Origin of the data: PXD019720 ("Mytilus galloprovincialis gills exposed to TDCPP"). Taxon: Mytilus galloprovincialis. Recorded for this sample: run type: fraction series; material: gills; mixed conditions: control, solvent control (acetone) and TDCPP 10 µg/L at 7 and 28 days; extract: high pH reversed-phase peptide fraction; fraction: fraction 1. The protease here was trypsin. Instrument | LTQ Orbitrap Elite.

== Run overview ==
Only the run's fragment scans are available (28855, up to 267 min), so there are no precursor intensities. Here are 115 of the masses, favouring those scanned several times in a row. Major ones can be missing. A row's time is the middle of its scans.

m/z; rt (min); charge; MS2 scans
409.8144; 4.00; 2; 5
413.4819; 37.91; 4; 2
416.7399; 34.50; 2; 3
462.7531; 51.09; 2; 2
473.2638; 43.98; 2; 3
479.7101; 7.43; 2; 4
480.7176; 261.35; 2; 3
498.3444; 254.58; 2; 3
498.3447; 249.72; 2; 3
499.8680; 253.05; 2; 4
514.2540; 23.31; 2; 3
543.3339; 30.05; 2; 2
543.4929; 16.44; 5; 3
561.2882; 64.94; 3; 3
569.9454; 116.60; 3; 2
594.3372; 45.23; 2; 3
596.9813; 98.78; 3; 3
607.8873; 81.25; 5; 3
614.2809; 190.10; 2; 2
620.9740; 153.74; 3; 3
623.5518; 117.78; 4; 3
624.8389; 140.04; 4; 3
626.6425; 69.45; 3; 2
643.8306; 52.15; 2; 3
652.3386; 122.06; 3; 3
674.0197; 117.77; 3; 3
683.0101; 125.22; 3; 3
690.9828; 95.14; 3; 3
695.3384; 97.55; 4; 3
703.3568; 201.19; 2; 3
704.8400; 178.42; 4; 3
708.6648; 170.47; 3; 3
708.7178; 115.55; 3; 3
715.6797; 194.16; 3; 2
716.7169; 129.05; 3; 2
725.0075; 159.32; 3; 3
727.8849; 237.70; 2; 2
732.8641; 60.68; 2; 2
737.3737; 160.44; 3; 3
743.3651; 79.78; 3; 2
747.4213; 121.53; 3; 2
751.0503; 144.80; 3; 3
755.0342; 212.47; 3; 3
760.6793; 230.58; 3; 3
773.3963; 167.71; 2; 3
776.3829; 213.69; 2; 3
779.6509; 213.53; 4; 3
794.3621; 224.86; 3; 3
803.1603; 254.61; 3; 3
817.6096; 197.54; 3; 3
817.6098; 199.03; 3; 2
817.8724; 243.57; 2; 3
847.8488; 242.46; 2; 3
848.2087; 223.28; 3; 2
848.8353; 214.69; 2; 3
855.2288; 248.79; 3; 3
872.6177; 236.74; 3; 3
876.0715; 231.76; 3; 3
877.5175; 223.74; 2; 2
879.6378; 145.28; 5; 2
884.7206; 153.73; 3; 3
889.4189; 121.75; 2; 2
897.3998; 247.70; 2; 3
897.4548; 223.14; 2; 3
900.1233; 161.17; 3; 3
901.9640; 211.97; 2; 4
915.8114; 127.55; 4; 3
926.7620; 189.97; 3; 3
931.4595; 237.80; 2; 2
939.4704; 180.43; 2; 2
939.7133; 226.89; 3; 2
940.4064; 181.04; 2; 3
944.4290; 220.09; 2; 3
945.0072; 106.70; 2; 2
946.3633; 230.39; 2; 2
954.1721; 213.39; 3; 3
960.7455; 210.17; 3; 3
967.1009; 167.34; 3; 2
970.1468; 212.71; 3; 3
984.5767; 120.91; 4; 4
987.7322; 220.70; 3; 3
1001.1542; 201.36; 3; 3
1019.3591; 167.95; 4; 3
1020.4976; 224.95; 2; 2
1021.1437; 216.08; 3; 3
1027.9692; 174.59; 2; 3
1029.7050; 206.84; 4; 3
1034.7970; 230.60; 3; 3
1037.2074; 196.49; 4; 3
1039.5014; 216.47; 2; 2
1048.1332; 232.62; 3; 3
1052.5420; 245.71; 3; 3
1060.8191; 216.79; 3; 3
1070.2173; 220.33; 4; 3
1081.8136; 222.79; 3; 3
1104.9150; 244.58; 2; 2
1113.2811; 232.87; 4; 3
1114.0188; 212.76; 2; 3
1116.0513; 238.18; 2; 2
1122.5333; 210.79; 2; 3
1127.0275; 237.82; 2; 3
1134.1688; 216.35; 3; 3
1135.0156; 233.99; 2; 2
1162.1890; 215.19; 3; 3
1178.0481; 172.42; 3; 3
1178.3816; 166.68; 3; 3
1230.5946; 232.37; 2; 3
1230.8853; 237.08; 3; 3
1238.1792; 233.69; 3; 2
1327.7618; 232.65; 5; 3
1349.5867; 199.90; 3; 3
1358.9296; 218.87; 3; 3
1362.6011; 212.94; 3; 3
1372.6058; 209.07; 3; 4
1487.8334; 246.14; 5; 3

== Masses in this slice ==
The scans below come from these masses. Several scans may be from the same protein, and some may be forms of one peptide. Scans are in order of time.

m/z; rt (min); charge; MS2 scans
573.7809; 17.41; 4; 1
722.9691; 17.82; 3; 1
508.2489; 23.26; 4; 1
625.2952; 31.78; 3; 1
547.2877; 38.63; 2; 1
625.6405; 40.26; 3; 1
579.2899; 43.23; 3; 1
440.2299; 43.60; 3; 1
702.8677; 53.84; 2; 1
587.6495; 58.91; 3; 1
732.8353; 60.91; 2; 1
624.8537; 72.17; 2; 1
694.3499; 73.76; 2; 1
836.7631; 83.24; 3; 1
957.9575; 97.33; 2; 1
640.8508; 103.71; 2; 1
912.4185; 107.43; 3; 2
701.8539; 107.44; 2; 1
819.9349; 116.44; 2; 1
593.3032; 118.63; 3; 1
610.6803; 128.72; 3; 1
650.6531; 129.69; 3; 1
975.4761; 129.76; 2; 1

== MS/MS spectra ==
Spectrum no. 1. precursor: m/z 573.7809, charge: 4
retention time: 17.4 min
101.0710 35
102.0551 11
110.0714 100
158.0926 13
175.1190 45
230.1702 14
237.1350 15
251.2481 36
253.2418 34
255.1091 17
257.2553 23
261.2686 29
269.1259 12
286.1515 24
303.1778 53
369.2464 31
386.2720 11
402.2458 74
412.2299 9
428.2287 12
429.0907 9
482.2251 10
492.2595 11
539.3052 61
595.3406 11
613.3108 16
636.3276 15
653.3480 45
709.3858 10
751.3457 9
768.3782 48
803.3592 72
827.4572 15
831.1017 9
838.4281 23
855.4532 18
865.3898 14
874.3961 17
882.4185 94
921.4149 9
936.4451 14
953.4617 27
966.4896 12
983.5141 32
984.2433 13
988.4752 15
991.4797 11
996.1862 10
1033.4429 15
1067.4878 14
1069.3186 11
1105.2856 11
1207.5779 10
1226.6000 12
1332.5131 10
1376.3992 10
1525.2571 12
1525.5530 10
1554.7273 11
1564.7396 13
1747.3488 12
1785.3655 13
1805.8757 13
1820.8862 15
Assigned peaks: 175.1190 = y1 | 303.1778 = y2 | 402.2458 = y3 | 539.3052 = y4 | 653.3480 = y5 | 768.3782 = y6 | 882.4185 = y7 | 953.4617 = y8 | 386.2720 = b1 | 855.4532 = b5 | 428.2287 = b5^2+ | 983.5141 = b6 | 492.2595 = b6^2+ | 613.3108 = b8^2+ | 158.0926 = y1-17 | 286.1515 = y2-17 | 636.3276 = y5-17 | 751.3457 = y6-17 | 865.3898 = y7-17 | 595.3406 = b3-17 | 709.3858 = b4-17 | 838.4281 = b5-17 | 966.4896 = b6-17 | 827.4572 = a5 | 237.1350 = HV internal | 101.0710 = immonium Q | 102.0551 = immonium E | 110.0714 = immonium H | 230.1702 = cleaved tag
Potential peptides:
1. [+229.1629]-RPENEQQNNANDNHVQR (very high, 99%)

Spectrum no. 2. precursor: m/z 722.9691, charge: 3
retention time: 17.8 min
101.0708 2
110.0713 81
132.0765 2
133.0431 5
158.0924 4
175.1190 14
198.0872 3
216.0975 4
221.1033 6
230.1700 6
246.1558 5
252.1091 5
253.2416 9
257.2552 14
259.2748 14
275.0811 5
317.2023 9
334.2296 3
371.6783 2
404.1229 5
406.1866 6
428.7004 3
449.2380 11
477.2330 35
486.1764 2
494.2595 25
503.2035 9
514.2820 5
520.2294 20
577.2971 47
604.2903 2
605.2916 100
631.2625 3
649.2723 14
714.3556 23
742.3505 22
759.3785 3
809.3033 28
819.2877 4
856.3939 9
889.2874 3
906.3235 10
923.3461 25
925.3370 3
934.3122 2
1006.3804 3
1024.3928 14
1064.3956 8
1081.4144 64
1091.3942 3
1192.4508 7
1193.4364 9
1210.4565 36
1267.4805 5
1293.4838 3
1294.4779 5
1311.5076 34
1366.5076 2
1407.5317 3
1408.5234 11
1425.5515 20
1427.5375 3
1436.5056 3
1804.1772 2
Assigned peaks: 175.1190 = y1 | 246.1558 = y2 | 406.1866 = y3 | 520.2294 = y4 | 649.2723 = y5 | 809.3033 = y6 | 923.3461 = y7 | 1024.3928 = y8 | 1081.4144 = y9 | 1210.4565 = y10 | 1311.5076 = y11 | 1425.5515 = y12 | 317.2023 = b1 | 477.2330 = b2 | 605.2916 = b3 | 742.3505 = b4 | 371.6783 = b4^2+ | 856.3939 = b5 | 428.7004 = b5^2+ | 158.0924 = y1-17 | 503.2035 = y4-17 | 631.2625 = y5-18 | 906.3235 = y7-17 | 1006.3804 = y8-18 | 1064.3956 = y9-17 | 1192.4508 = y10-18 | 1193.4364 = y10-17 | 1293.4838 = y11-18 | 1294.4779 = y11-17 | 1407.5317 = y12-18 | 1408.5234 = y12-17 | 449.2380 = a2 | 577.2971 = a3 | 714.3556 = a4 | 198.0872 = NT-18 internal | 216.0975 = NT internal | 252.1091 = HN internal | 275.0811 = NC[+57.0215] internal | 404.1229 = NC[+57.0215]E internal | 101.0708 = immonium Q | 110.0713 = immonium H | 133.0431 = immonium C(cam) | 230.1700 = cleaved tag
Potential peptides:
1. [+229.1629]-SC[+57.0215]QHNTEGTNC[+57.0215]ENC[+57.0215]AR (very high, 99%)

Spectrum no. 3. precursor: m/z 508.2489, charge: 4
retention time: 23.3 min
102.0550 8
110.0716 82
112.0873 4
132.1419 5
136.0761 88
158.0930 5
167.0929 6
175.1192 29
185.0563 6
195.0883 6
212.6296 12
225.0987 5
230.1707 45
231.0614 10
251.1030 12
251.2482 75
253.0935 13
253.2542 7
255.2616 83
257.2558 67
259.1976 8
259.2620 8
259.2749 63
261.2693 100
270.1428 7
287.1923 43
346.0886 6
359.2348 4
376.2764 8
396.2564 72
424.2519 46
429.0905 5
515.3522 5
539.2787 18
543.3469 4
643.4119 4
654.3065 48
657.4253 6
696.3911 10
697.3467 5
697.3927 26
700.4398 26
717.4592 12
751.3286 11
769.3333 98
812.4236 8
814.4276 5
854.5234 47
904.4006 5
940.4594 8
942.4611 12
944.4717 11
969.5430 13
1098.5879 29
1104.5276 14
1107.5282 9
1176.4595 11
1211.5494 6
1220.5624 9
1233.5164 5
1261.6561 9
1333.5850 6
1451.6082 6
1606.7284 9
Assigned peaks: 175.1192 = y1 | 717.4592 = y4 | 359.2348 = y4^2+ | 854.5234 = y5 | 969.5430 = y6 | 1098.5879 = y7 | 1261.6561 = y8 | 1606.7284 = y11 | 287.1923 = b1 | 424.2519 = b2 | 212.6296 = b2^2+ | 539.2787 = b3 | 270.1428 = b3^2+ | 654.3065 = b4 | 769.3333 = b5 | 1176.4595 = b8 | 158.0930 = y1-17 | 515.3522 = y2-17 | 643.4119 = y3-17 | 751.3286 = b5-18 | 259.1976 = a1 | 396.2564 = a2 | 167.0929 = HG-28 internal | 195.0883 = HG internal | 225.0987 = HD-28 internal | 231.0614 = DD internal | 253.0935 = HD internal | 346.0886 = DDD internal | 543.3469 = GQK[+229.1629] internal | 102.0550 = immonium E | 110.0716 = immonium H | 112.0873 = immonium R-17 | 136.0761 = immonium Y | 230.1707 = cleaved tag
Potential peptides:
1. [+229.1629]-GHDDDYEDHGQK[+229.1629]R (very high, 99%)

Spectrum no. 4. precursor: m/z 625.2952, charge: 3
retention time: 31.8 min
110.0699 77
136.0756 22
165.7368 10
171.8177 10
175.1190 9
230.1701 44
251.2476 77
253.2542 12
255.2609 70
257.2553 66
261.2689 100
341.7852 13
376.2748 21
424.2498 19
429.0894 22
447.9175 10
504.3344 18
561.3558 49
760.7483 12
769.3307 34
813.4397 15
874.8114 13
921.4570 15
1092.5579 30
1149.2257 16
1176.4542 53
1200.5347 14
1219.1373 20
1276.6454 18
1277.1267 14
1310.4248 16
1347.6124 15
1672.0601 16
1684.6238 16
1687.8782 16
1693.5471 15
Against scan 3, this peptide measures about 156.10 Da lighter. The peaks in common include scan 3's b2, b5 and b8. Shifted by that mass: scan 3's y4 to 561.3558 (y3 here), y6 to 813.4397 (y5 here).
Assigned peaks: 376.2748 = y1 | 504.3344 = y2 | 561.3558 = y3 | 813.4397 = y5 | 424.2498 = b2 | 769.3307 = b5 | 1176.4542 = b8 | 110.0699 = immonium H | 136.0756 = immonium Y | 230.1701 = cleaved tag
Potential peptides:
1. [+229.1629]-GHDDDYEDHGQK[+229.1629] (very high, 99%)

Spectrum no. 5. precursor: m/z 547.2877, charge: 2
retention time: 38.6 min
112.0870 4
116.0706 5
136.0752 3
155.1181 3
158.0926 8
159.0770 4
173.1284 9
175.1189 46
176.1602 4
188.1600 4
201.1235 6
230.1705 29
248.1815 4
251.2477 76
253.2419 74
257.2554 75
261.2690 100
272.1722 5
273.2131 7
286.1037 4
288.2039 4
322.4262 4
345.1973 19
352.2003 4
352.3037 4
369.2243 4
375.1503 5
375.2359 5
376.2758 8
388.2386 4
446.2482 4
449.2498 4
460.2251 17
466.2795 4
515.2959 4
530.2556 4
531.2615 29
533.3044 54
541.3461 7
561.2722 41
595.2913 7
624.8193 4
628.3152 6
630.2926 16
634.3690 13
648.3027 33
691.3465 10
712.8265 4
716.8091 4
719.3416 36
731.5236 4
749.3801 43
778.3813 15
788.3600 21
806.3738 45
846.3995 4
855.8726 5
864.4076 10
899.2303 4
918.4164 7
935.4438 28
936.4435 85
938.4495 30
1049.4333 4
Assigned peaks: 175.1189 = y1 | 288.2039 = y2 | 375.2359 = y3 | 533.3044 = y5 | 749.3801 = y7 | 345.1973 = b1 | 446.2482 = b2 | 561.2722 = b3 | 648.3027 = b4 | 719.3416 = b5 | 806.3738 = b6 | 158.0926 = y1-17 | 515.2959 = y5-18 | 630.2926 = b4-18 | 788.3600 = b6-18 | 691.3465 = a5 | 778.3813 = a6 | 375.1503 = TDSA internal | 112.0870 = immonium R-17 | 230.1705 = cleaved tag
Potential peptides:
1. [+229.1629]-DTDSASIR (very high, 99%)

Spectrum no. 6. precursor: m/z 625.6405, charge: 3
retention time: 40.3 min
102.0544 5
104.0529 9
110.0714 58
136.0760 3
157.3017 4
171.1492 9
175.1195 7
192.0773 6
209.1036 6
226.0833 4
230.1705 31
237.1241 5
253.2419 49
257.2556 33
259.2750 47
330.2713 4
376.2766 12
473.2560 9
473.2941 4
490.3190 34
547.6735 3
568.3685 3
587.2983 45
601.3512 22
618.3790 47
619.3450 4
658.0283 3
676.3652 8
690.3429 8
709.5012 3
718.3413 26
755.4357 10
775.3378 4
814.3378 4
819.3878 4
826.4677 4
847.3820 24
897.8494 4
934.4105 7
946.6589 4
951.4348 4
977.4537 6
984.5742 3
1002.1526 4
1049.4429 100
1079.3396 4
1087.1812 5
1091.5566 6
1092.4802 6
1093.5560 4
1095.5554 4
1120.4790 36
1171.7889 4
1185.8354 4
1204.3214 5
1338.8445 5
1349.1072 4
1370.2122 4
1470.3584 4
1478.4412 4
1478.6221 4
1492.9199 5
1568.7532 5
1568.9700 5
Assigned peaks: 376.2766 = y1 | 490.3190 = y2 | 618.3790 = y3 | 755.4357 = y4 | 826.4677 = y5 | 473.2560 = b3 | 587.2983 = b4 | 718.3413 = b5 | 847.3820 = b6 | 934.4105 = b7 | 1049.4429 = b8 | 1120.4790 = b9 | 473.2941 = y2-17 | 601.3512 = y3-17 | 690.3429 = a5 | 819.3878 = a6 | 1092.4802 = a9 | 209.1036 = AH internal | 102.0544 = immonium E | 104.0529 = immonium M | 110.0714 = immonium H | 230.1705 = cleaved tag
Potential peptides:
1. [+229.1629]-GGENMESDAHQNK[+229.1629] (very high, 99%)

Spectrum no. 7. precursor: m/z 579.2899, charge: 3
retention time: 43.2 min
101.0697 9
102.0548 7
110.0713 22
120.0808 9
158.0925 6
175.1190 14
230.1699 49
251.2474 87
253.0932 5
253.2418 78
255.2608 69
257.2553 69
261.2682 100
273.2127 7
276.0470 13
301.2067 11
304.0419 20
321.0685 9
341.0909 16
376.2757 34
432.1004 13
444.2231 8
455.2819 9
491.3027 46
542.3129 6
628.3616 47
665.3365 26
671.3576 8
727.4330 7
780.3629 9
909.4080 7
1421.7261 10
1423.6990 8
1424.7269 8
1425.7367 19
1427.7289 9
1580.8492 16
Assigned peaks: 175.1190 = y1 | 665.3365 = y5 | 780.3629 = y6 | 909.4080 = y7 | 301.2067 = b1 | 455.2819 = b3 | 542.3129 = b4 | 671.3576 = b5 | 158.0925 = y1-17 | 273.2127 = a1 | 101.0697 = immonium Q | 102.0548 = immonium E | 120.0808 = immonium F | 230.1699 = cleaved tag
Potential peptides:
1. [+229.1629]-APGSEREDSQQFR (high, 90%)

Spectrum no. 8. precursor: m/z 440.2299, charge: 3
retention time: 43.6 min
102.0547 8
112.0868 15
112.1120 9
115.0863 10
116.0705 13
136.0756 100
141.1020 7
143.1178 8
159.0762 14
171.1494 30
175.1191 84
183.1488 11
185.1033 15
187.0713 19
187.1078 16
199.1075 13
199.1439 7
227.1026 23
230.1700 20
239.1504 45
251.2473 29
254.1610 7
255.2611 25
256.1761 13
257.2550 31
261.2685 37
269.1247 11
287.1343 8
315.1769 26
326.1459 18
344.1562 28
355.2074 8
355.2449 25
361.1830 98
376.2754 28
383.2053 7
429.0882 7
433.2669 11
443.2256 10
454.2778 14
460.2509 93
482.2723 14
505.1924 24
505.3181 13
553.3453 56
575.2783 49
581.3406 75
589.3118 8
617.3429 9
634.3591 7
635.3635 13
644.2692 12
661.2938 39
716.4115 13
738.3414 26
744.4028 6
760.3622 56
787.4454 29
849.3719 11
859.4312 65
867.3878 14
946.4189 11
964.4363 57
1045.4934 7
Assigned peaks: 175.1191 = y1 | 361.1830 = y3 | 460.2509 = y4 | 575.2783 = y5 | 738.3414 = y6 | 867.3878 = y7 | 964.4363 = y8 | 199.1439 = b2 | 355.2449 = b3 | 581.3406 = b5 | 744.4028 = b6 | 859.4312 = b7 | 287.1343 = y2-17 | 344.1562 = y3-17 | 443.2256 = y4-17 | 849.3719 = y7-18 | 946.4189 = y8-18 | 171.1494 = a2 | 553.3453 = a5 | 716.4115 = a6 | 159.0762 = GE-28 internal | 187.0713 = GE internal | 199.1075 = PE-28 internal | 227.1026 = PE internal | 254.1610 = RP internal | 256.1761 = VR internal | 383.2053 = RPE internal | 482.2723 = VRPE internal | 505.1924 = PEYD internal | 102.0547 = immonium E | 112.0868 = immonium R-17 | 136.0756 = immonium Y
Potential peptides:
1. VVRPEYDVGER (very high, 99%)

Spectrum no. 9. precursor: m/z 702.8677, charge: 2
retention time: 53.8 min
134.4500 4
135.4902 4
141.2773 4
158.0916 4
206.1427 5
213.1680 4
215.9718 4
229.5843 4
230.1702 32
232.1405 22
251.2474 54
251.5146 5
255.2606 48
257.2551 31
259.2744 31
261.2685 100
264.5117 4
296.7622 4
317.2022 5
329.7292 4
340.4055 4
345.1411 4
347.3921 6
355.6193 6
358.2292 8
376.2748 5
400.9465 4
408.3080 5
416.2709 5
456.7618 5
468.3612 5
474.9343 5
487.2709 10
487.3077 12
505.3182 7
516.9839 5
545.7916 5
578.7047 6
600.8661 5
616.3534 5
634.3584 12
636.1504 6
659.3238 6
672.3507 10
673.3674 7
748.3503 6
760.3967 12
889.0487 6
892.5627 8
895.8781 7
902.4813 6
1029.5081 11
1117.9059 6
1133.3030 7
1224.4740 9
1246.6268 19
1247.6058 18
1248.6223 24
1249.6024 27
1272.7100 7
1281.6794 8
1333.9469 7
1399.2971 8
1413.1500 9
Assigned peaks: 232.1405 = y2 | 317.2022 = b1 | 416.2709 = b2 | 487.3077 = b3 | 616.3534 = b4 | 673.3674 = b5 | 760.3967 = b6 | 902.4813 = b8 | 158.0916 = y1-17 | 230.1702 = cleaved tag
Potential peptides:
1. [+229.1629]-SVAEGSAAGVDGR (high, 90%)

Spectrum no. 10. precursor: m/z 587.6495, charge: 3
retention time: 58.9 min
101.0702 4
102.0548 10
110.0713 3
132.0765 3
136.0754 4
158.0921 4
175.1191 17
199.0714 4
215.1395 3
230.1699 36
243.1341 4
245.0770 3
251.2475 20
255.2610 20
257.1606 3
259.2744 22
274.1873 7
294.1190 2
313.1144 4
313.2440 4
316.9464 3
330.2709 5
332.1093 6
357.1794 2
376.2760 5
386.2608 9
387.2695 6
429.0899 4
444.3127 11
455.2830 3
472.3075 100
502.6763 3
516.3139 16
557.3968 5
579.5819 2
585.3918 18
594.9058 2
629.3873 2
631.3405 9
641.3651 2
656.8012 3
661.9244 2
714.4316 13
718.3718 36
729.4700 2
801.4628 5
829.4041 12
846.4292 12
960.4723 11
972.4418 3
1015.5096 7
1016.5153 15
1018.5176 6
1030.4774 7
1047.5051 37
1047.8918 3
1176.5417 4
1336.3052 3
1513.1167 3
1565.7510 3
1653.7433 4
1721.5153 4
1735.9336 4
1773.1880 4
Assigned peaks: 175.1191 = y1 | 274.1873 = y2 | 387.2695 = y3 | 516.3139 = y4 | 631.3405 = y5 | 718.3718 = y6 | 846.4292 = y7 | 960.4723 = y8 | 1047.5051 = y9 | 1176.5417 = y10 | 472.3075 = b2 | 585.3918 = b3 | 714.4316 = b4 | 801.4628 = b5 | 158.0921 = y1-17 | 257.1606 = y2-17 | 829.4041 = y7-17 | 1030.4774 = y9-17 | 455.2830 = b2-17 | 444.3127 = a2 | 557.3968 = a3 | 215.1395 = LE-28 internal | 243.1341 = LE internal | 245.0770 = DE internal | 332.1093 = SDE internal | 101.0702 = immonium Q | 102.0548 = immonium E | 230.1699 = cleaved tag
Potential peptides:
1. NK[+229.1629]LESNQSDEIVR (very high, 99%)

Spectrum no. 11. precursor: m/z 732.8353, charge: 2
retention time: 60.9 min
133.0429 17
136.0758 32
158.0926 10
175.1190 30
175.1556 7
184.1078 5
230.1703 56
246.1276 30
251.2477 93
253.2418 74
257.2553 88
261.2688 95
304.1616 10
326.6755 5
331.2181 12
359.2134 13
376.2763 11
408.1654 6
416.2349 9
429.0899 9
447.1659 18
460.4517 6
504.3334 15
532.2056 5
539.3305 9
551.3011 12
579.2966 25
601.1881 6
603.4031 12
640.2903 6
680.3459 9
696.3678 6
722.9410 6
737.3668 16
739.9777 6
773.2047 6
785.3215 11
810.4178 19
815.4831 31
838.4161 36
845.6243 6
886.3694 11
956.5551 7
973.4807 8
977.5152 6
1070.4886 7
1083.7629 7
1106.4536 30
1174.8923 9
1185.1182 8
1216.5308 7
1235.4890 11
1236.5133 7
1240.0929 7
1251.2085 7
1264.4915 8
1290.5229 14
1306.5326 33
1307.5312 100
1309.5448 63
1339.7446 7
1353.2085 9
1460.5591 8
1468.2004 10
Assigned peaks: 175.1190 = y1 | 304.1616 = y2 | 785.3215 = y6 | 886.3694 = y7 | 1106.4536 = y9 | 359.2134 = b1 | 416.2349 = b2 | 579.2966 = b3 | 680.3459 = b4 | 737.3668 = b5 | 838.4161 = b6 | 158.0926 = y1-17 | 447.1659 = y3-17 | 331.2181 = a1 | 551.3011 = a3 | 810.4178 = a6 | 133.0429 = immonium C(cam) | 136.0758 = immonium Y | 230.1703 = cleaved tag
Potential peptides:
1. [+229.1629]-EGYTGTYC[+57.0215]ER (very high, 99%)

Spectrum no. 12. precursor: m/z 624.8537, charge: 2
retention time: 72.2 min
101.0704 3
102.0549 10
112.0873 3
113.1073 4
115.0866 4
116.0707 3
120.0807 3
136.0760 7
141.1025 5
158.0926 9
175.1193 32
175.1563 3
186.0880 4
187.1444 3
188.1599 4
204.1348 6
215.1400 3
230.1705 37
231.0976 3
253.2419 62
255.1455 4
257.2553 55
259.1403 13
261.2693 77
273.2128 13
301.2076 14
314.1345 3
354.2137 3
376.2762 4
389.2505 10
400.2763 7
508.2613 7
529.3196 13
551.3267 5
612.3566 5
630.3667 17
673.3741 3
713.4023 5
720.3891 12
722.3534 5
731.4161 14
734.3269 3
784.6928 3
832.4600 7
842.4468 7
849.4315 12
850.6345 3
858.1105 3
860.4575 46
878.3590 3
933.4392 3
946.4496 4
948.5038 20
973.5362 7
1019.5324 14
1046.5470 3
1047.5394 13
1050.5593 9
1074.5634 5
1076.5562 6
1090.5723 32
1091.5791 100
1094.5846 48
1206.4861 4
Assigned peaks: 175.1193 = y1 | 389.2505 = y3 | 720.3891 = y6 | 849.4315 = y7 | 948.5038 = y8 | 301.2076 = b1 | 400.2763 = b2 | 529.3196 = b3 | 630.3667 = b4 | 731.4161 = b5 | 860.4575 = b6 | 973.5362 = b7 | 158.0926 = y1-17 | 259.1403 = y2-17 | 612.3566 = b4-18 | 713.4023 = b5-18 | 842.4468 = b6-18 | 273.2128 = a1 | 832.4600 = a6 | 102.0549 = immonium E | 112.0873 = immonium R-17 | 230.1705 = cleaved tag
Potential peptides:
1. [+229.1629]-AVETTELTR (very high, 99%)

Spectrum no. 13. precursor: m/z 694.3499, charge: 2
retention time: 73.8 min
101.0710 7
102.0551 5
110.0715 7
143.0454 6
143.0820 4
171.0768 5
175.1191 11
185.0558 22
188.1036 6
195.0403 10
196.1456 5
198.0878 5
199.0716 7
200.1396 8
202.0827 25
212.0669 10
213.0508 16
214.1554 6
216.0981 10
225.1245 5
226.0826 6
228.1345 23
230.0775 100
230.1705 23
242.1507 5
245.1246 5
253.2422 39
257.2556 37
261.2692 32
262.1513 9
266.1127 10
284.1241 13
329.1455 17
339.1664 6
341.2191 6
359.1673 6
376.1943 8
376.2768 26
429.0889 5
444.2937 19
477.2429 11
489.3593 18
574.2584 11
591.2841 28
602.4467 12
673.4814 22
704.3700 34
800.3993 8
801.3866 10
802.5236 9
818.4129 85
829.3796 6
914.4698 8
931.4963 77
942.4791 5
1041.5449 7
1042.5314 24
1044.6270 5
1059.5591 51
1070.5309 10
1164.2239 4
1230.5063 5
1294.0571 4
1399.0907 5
Assigned peaks: 175.1191 = y1 | 262.1513 = y2 | 376.1943 = y3 | 477.2429 = y4 | 591.2841 = y5 | 704.3700 = y6 | 818.4129 = y7 | 931.4963 = y8 | 1059.5591 = y9 | 230.0775 = b2 | 329.1455 = b3 | 245.1246 = y2-17 | 359.1673 = y3-17 | 574.2584 = y5-17 | 800.3993 = y7-18 | 801.3866 = y7-17 | 914.4698 = y8-17 | 1041.5449 = y9-18 | 1042.5314 = y9-17 | 212.0669 = b2-18 | 213.0508 = b2-17 | 202.0827 = a2 | 188.1036 = NT-28 internal | 198.0878 = NT-18 internal | 200.1396 = VQ-28 internal | 214.1554 = QL-28 internal | 216.0981 = NT internal | 228.1345 = VQ internal | 242.1507 = QL internal | 341.2191 = VQL internal | 101.0710 = immonium Q
Potential peptides:
1. DNVQLNINTNSR (very high, 99%)

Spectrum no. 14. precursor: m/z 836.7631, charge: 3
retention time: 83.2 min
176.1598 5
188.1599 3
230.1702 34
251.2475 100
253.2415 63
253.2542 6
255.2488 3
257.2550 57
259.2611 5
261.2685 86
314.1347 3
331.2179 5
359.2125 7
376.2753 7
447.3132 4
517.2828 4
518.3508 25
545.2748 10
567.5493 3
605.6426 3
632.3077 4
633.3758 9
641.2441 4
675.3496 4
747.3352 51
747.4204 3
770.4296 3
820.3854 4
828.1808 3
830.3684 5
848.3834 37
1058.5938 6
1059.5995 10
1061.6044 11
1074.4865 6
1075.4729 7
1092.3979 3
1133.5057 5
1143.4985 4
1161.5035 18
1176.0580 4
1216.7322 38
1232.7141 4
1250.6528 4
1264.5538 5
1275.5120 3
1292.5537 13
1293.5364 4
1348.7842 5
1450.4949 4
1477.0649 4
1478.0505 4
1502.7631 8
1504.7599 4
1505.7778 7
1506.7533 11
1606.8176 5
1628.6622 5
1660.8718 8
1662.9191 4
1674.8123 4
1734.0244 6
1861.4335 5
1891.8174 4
Assigned peaks: 376.2753 = y1 | 447.3132 = y2 | 518.3508 = y3 | 633.3758 = y4 | 1216.7322 = y7 | 359.2125 = b1 | 545.2748 = b3 | 632.3077 = b4 | 747.3352 = b5 | 848.3834 = b6 | 1074.4865 = b8 | 1161.5035 = b9 | 1292.5537 = b10 | 830.3684 = b6-18 | 1143.4985 = b9-18 | 331.2179 = a1 | 517.2828 = a3 | 820.3854 = a6 | 1264.5538 = a10 | 314.1347 = DTP internal | 770.4296 = PEK[+229.1629]DA internal | 230.1702 = cleaved tag
Potential peptides:
1. [+229.1629]-EGESDTPESMPEK[+229.1629]DAAK[+229.1629] (very high, 99%)

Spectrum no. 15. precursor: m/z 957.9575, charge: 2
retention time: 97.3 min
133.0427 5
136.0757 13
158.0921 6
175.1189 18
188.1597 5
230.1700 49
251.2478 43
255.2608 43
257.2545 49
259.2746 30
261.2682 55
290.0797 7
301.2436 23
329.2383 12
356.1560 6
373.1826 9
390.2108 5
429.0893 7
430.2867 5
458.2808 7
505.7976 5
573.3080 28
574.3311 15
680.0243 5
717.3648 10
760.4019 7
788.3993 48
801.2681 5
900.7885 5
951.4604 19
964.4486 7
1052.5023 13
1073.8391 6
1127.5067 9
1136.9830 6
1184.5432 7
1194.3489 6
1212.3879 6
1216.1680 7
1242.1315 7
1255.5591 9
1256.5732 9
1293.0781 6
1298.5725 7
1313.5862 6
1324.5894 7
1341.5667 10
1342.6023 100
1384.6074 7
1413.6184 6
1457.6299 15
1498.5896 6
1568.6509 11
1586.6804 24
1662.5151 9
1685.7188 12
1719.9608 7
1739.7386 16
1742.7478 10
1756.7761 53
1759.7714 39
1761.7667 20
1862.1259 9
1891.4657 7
Assigned peaks: 175.1189 = y1 | 390.2108 = y3 | 574.3311 = y5 | 964.4486 = y8 | 1127.5067 = y9 | 1255.5591 = y11 | 1342.6023 = y12 | 1457.6299 = y13 | 1586.6804 = y14 | 329.2383 = b1 | 458.2808 = b2 | 573.3080 = b3 | 717.3648 = b5 | 788.3993 = b6 | 951.4604 = b7 | 1052.5023 = b8 | 158.0921 = y1-17 | 373.1826 = y3-17 | 1324.5894 = y12-18 | 1568.6509 = y14-18 | 301.2436 = a1 | 430.2867 = a2 | 760.4019 = a6 | 290.0797 = C[+57.0215]E internal | 133.0427 = immonium C(cam) | 136.0757 = immonium Y | 230.1700 = cleaved tag | 1256.5732 = y11 13C
Potential peptides:
1. [+229.1629]-VEDSGAYTC[+57.0215]EAINTR (very high, 99%)

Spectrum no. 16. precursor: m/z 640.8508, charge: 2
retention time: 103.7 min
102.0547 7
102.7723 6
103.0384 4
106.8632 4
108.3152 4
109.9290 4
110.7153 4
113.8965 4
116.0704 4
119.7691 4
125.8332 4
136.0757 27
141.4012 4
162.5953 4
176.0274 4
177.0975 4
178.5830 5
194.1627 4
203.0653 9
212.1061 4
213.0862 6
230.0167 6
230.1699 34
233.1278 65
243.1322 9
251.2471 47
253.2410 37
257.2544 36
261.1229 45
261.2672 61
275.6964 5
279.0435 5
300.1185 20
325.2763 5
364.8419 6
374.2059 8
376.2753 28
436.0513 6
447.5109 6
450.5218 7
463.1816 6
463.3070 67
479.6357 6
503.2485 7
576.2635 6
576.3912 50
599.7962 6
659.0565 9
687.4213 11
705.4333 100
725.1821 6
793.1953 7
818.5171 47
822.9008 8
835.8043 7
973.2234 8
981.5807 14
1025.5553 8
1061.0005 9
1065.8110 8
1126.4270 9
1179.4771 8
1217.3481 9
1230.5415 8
Assigned peaks: 376.2753 = y1 | 463.3070 = y2 | 576.3912 = y3 | 705.4333 = y4 | 818.5171 = y5 | 981.5807 = y6 | 203.0653 = b2 | 300.1185 = b3 | 463.1816 = b4 | 576.2635 = b5 | 687.4213 = y4-18 | 374.2059 = PYI internal | 503.2485 = PYIE internal | 102.0547 = immonium E | 136.0757 = immonium Y | 230.1699 = cleaved tag
Potential peptides:
1. SDPYIEISK[+229.1629] (very high, 99%)

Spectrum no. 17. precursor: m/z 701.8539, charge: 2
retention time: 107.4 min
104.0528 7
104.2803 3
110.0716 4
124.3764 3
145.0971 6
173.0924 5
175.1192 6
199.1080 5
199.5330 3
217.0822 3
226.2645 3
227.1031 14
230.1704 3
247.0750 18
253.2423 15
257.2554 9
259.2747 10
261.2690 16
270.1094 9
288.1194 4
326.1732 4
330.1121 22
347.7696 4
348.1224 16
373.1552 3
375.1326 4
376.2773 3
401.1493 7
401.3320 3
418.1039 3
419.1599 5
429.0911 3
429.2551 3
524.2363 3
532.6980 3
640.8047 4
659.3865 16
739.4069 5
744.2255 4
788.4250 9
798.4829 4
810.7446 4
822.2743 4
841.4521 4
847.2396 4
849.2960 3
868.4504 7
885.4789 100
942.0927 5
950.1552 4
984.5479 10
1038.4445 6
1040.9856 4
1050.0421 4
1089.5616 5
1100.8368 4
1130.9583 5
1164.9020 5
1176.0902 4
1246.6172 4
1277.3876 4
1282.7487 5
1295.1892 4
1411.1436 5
Assigned peaks: 175.1192 = y1 | 659.3865 = y6 | 788.4250 = y7 | 885.4789 = y8 | 984.5479 = y9 | 247.0750 = b2 | 348.1224 = b3 | 419.1599 = b4 | 868.4504 = y8-17 | 330.1121 = b3-18 | 401.1493 = b4-18 | 145.0971 = TA-28 internal | 173.0924 = TA internal | 199.1080 = PE-28 internal | 217.0822 = DT internal | 227.1031 = PE internal | 270.1094 = DTA-18 internal | 288.1194 = DTA internal | 326.1732 = VPE internal | 104.0528 = immonium M
Potential peptides:
1. MDTAVPEVTNLGR (very high, 99%)

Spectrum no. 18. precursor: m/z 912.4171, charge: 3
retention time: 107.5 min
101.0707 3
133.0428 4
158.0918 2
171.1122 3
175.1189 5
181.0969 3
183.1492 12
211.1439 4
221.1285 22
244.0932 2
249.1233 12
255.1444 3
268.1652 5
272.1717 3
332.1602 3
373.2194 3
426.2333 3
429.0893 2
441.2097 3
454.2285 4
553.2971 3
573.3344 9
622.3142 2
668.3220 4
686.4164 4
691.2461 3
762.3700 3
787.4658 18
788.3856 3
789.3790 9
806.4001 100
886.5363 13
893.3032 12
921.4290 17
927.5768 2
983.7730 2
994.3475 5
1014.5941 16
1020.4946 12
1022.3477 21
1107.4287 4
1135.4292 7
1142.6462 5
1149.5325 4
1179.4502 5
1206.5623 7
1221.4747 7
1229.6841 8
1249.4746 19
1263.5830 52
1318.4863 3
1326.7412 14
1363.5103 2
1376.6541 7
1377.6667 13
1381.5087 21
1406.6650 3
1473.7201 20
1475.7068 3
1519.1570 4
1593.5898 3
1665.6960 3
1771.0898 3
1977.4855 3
Assigned peaks: 175.1189 = y1 | 272.1717 = y2 | 373.2194 = y3 | 573.3344 = y5 | 686.4164 = y6 | 787.4658 = y7 | 886.5363 = y8 | 1014.5941 = y9 | 1142.6462 = y10 | 1229.6841 = y11 | 1326.7412 = y12 | 691.2461 = b6 | 893.3032 = b8 | 1022.3477 = b9 | 1135.4292 = b10 | 1249.4746 = b11 | 1593.5898 = b14 | 158.0918 = y1-17 | 255.1444 = y2-17 | 994.3475 = a9 | 1221.4747 = a11 | 441.2097 = PSQQ internal | 101.0707 = immonium Q | 133.0428 = immonium C(cam)
Potential peptides:
1. SDC[+57.0215]RDGSDELNC[+57.0215]PSQQVTISITPR (very high, 99%)

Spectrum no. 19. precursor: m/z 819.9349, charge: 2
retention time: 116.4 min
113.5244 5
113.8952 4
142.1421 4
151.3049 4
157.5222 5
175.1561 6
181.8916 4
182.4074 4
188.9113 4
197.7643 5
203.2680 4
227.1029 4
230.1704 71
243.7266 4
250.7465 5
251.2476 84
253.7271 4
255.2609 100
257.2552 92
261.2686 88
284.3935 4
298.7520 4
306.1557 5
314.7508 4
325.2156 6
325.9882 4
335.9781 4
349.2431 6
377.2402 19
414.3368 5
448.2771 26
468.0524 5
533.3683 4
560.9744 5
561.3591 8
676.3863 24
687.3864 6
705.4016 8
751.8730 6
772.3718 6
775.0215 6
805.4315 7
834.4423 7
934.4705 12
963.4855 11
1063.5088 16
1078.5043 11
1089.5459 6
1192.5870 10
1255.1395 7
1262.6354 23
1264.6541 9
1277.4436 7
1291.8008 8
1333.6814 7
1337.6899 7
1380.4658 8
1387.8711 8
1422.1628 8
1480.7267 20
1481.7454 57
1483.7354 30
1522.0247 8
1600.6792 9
Assigned peaks: 705.4016 = y4 | 834.4423 = y5 | 963.4855 = y6 | 1078.5043 = y7 | 1262.6354 = y9 | 377.2402 = b1 | 448.2771 = b2 | 561.3591 = b3 | 676.3863 = b4 | 805.4315 = b5 | 934.4705 = b6 | 1063.5088 = b7 | 687.3864 = y4-18 | 349.2431 = a1 | 533.3683 = a3 | 230.1704 = cleaved tag
Potential peptides:
1. [+229.1629]-FAIDEEEK[+229.1629]AE (very high, 99%)

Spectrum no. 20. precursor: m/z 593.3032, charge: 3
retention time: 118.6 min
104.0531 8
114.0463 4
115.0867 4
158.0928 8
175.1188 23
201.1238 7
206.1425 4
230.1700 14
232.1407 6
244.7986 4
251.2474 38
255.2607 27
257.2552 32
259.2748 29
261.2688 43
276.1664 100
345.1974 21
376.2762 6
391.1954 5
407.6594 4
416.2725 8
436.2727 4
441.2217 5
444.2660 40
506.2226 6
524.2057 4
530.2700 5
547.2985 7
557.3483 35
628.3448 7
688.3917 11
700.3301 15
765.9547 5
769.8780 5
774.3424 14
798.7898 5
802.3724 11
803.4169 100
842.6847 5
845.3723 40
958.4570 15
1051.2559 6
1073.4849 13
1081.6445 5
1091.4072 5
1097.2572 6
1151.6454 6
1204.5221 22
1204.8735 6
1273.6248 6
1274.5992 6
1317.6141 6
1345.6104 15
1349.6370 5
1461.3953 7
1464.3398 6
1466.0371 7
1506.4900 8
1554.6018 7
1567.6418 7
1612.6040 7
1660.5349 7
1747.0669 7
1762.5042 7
Assigned peaks: 175.1188 = y1 | 276.1664 = y2 | 391.1954 = y3 | 547.2985 = y4 | 345.1974 = b1 | 444.2660 = b2 | 557.3483 = b3 | 688.3917 = b4 | 803.4169 = b5 | 158.0928 = y1-17 | 530.2700 = y4-17 | 774.3424 = y6-17 | 845.3723 = y7-17 | 958.4570 = y8-17 | 1073.4849 = y9-17 | 1204.5221 = y10-17 | 1317.6141 = y11-17 | 416.2725 = a2 | 104.0531 = immonium M | 230.1700 = cleaved tag
Potential peptides:
1. [+229.1629]-DVIMDIAEDRDTR (very high, 99%)

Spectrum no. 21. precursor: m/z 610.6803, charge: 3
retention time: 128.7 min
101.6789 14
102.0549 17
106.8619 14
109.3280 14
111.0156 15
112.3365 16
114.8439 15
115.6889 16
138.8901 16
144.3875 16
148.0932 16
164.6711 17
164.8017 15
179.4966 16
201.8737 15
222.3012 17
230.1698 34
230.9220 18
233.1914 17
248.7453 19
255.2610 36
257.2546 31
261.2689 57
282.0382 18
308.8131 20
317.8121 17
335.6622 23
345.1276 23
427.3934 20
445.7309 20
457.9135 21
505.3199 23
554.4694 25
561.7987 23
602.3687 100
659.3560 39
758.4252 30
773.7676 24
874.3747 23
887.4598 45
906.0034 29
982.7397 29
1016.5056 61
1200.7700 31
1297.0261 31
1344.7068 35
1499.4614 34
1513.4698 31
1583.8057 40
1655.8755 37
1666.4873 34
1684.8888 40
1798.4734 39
Assigned peaks: 505.3199 = y2 | 602.3687 = y3 | 659.3560 = b4 | 758.4252 = b5 | 887.4598 = b6 | 1016.5056 = b7 | 102.0549 = immonium E | 230.1698 = cleaved tag
Potential peptides:
1. [+229.1629]-SDVQVEEVLPEK[+229.1629] (very high, 99%)

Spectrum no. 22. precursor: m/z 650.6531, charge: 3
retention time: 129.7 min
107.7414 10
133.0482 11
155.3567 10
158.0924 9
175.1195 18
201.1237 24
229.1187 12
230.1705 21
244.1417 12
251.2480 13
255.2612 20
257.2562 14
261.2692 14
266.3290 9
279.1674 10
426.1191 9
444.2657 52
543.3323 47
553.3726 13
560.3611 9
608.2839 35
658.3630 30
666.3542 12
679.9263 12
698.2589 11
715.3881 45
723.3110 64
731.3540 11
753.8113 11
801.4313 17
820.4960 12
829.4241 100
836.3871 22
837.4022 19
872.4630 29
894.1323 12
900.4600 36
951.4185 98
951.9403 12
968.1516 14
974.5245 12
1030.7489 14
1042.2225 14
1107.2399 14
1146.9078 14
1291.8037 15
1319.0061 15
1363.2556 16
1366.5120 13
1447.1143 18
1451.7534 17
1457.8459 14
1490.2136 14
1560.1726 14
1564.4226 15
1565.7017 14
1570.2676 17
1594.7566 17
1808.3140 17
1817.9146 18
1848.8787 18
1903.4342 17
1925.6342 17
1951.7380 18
Assigned peaks: 175.1195 = y1 | 608.2839 = y5 | 723.3110 = y6 | 836.3871 = y7 | 951.4185 = y8 | 444.2657 = b2 | 543.3323 = b3 | 658.3630 = b4 | 715.3881 = b5 | 829.4241 = b6 | 900.4600 = b7 | 158.0924 = y1-17 | 244.1417 = y2-18 | 801.4313 = a6 | 872.4630 = a7 | 201.1237 = DI-28 internal | 229.1187 = DI internal | 230.1705 = cleaved tag
Potential peptides:
1. [+229.1629]-VDVN[+0.9840]GNAVDIDMTNSR (very high, 99%)

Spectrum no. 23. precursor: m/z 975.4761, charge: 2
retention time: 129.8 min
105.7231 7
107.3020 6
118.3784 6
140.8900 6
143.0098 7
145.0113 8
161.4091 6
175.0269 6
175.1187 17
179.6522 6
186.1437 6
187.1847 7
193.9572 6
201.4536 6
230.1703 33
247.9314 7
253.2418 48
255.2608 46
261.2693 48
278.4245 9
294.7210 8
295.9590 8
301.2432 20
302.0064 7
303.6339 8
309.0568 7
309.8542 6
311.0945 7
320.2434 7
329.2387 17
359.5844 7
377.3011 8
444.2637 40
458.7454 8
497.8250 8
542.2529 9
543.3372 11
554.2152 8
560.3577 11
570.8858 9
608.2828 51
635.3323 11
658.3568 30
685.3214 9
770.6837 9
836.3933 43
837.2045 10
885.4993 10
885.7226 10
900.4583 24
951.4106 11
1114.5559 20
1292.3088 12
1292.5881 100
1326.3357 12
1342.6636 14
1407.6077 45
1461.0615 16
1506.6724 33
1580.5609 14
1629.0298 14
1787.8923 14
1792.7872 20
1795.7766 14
The same neutral mass as scan 22, in a different charge state and at about the same time. The peaks in common include scan 22's b2, b3, b4, b7, y1, y5, y7 and y8.
Assigned peaks: 175.1187 = y1 | 608.2828 = y5 | 836.3933 = y7 | 951.4106 = y8 | 1292.5881 = y12 | 1407.6077 = y13 | 1506.6724 = y14 | 329.2387 = b1 | 444.2637 = b2 | 543.3372 = b3 | 658.3568 = b4 | 900.4583 = b7 | 1114.5559 = b9 | 1342.6636 = b11 | 301.2432 = a1 | 230.1703 = cleaved tag
Potential peptides:
1. [+229.1629]-VDVN[+0.9840]GNAVDIDMTNSR (very high, 99%)

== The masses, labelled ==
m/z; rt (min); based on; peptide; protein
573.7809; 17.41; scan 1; [+229.1629]-RPENEQQNNANDNHVQR; F-box protein 20 (A0A8B6EA03)
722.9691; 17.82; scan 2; [+229.1629]-SC[+57.0215]QHNTEGTNC[+57.0215]ENC[+57.0215]AR; Heparan sulfate proteoglycan 2 (Perlecan) (A0A8B6H9R0)
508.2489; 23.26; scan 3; [+229.1629]-GHDDDYEDHGQK[+229.1629]R; Heterogeneous nuclear ribonucleoprotein K (A0A8B6C7D8)
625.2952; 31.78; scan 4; [+229.1629]-GHDDDYEDHGQK[+229.1629]; Heterogeneous nuclear ribonucleoprotein K (A0A8B6C7D8)
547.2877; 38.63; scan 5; [+229.1629]-DTDSASIR; Heparan sulfate proteoglycan 2 (Perlecan) (A0A8B6H9R0)
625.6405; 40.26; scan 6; [+229.1629]-GGENMESDAHQNK[+229.1629]; p24 family protein beta-1 (A0A8B6CIC8)
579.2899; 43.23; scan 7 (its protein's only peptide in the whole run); [+229.1629]-APGSEREDSQQFR; RING finger protein unkempt (A0A8B6DLM9) (rests on one peptide)
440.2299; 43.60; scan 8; VVRPEYDVGER; Hemicentin (A0A8B6GHQ6)
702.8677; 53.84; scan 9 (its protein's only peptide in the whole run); [+229.1629]-SVAEGSAAGVDGR; Multiple PDZ domain protein (A0A8B6HKV2) (rests on one peptide)
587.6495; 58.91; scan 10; NK[+229.1629]LESNQSDEIVR; LIM zinc-binding domain-containing protein (A0A8B6GV25)
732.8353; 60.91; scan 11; [+229.1629]-EGYTGTYC[+57.0215]ER; Laminin, alpha 3/5 (A0A8B6G9Q8)
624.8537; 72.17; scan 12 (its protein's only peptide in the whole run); [+229.1629]-AVETTELTR; Ubiquitin carboxyl-terminal hydrolase 47 (A0A8B6CI02) (rests on one peptide)
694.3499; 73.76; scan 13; DNVQLNINTNSR; Hemicentin (A0A8B6GHQ6)
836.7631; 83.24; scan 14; [+229.1629]-EGESDTPESMPEK[+229.1629]DAAK[+229.1629]; LIM zinc-binding domain-containing protein (A0A8B6GV25)
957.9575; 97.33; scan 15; [+229.1629]-VEDSGAYTC[+57.0215]EAINTR; Heparan sulfate proteoglycan 2 (Perlecan) (A0A8B6H9R0)
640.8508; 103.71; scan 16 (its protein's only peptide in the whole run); SDPYIEISK[+229.1629]; Copine-3 (A0A8B6HA48) (rests on one peptide)
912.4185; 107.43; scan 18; SDC[+57.0215]RDGSDELNC[+57.0215]PSQQVTISITPR; Heparan sulfate proteoglycan 2 (Perlecan) (A0A8B6H9R0)
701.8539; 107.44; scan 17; MDTAVPEVTNLGR; Heparan sulfate proteoglycan 2 (Perlecan) (A0A8B6H9R0)
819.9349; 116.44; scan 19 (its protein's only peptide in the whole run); [+229.1629]-FAIDEEEK[+229.1629]AE; Troponin I (A0A8B6HST1) (rests on one peptide)
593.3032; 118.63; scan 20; [+229.1629]-DVIMDIAEDRDTR; Heparan sulfate proteoglycan 2 (Perlecan) (A0A8B6H9R0)
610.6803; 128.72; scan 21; [+229.1629]-SDVQVEEVLPEK[+229.1629]; LIM zinc-binding domain-containing protein (A0A8B6GV25)
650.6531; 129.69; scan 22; [+229.1629]-VDVN[+0.9840]GNAVDIDMTNSR; Hemicentin (A0A8B6GHQ6)
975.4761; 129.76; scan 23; [+229.1629]-VDVN[+0.9840]GNAVDIDMTNSR; Hemicentin (A0A8B6GHQ6)

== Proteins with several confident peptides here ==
- Scans 2, 5, 15, 17, 18 and 20: 6 peptides of Heparan sulfate proteoglycan 2 (Perlecan) (MGAL_10B082162, A0A8B6H9R0). These scans cover residues 824-847, 1124-1138, 1438-1453, 1758-1778 and 2177-2189 of its 2284 residues.
- Scans 3 and 4: 2 peptides of Heterogeneous nuclear ribonucleoprotein K (MGAL_10B008791, A0A8B6C7D8). These scans cover residues 13-25 of its 491 residues.
- Scans 8, 13, 22 and 23: 3 peptides of Hemicentin (MGAL_10B052986, A0A8B6GHQ6). These scans cover residues 268-279, 2934-2949 and 3976-3986 of its 4073 residues.
- Scans 10, 14 and 21: 3 peptides of LIM zinc-binding domain-containing protein (MGAL_10B005440, A0A8B6GV25). These scans cover residues 45-57, 296-307 and 546-562 of its 700 residues.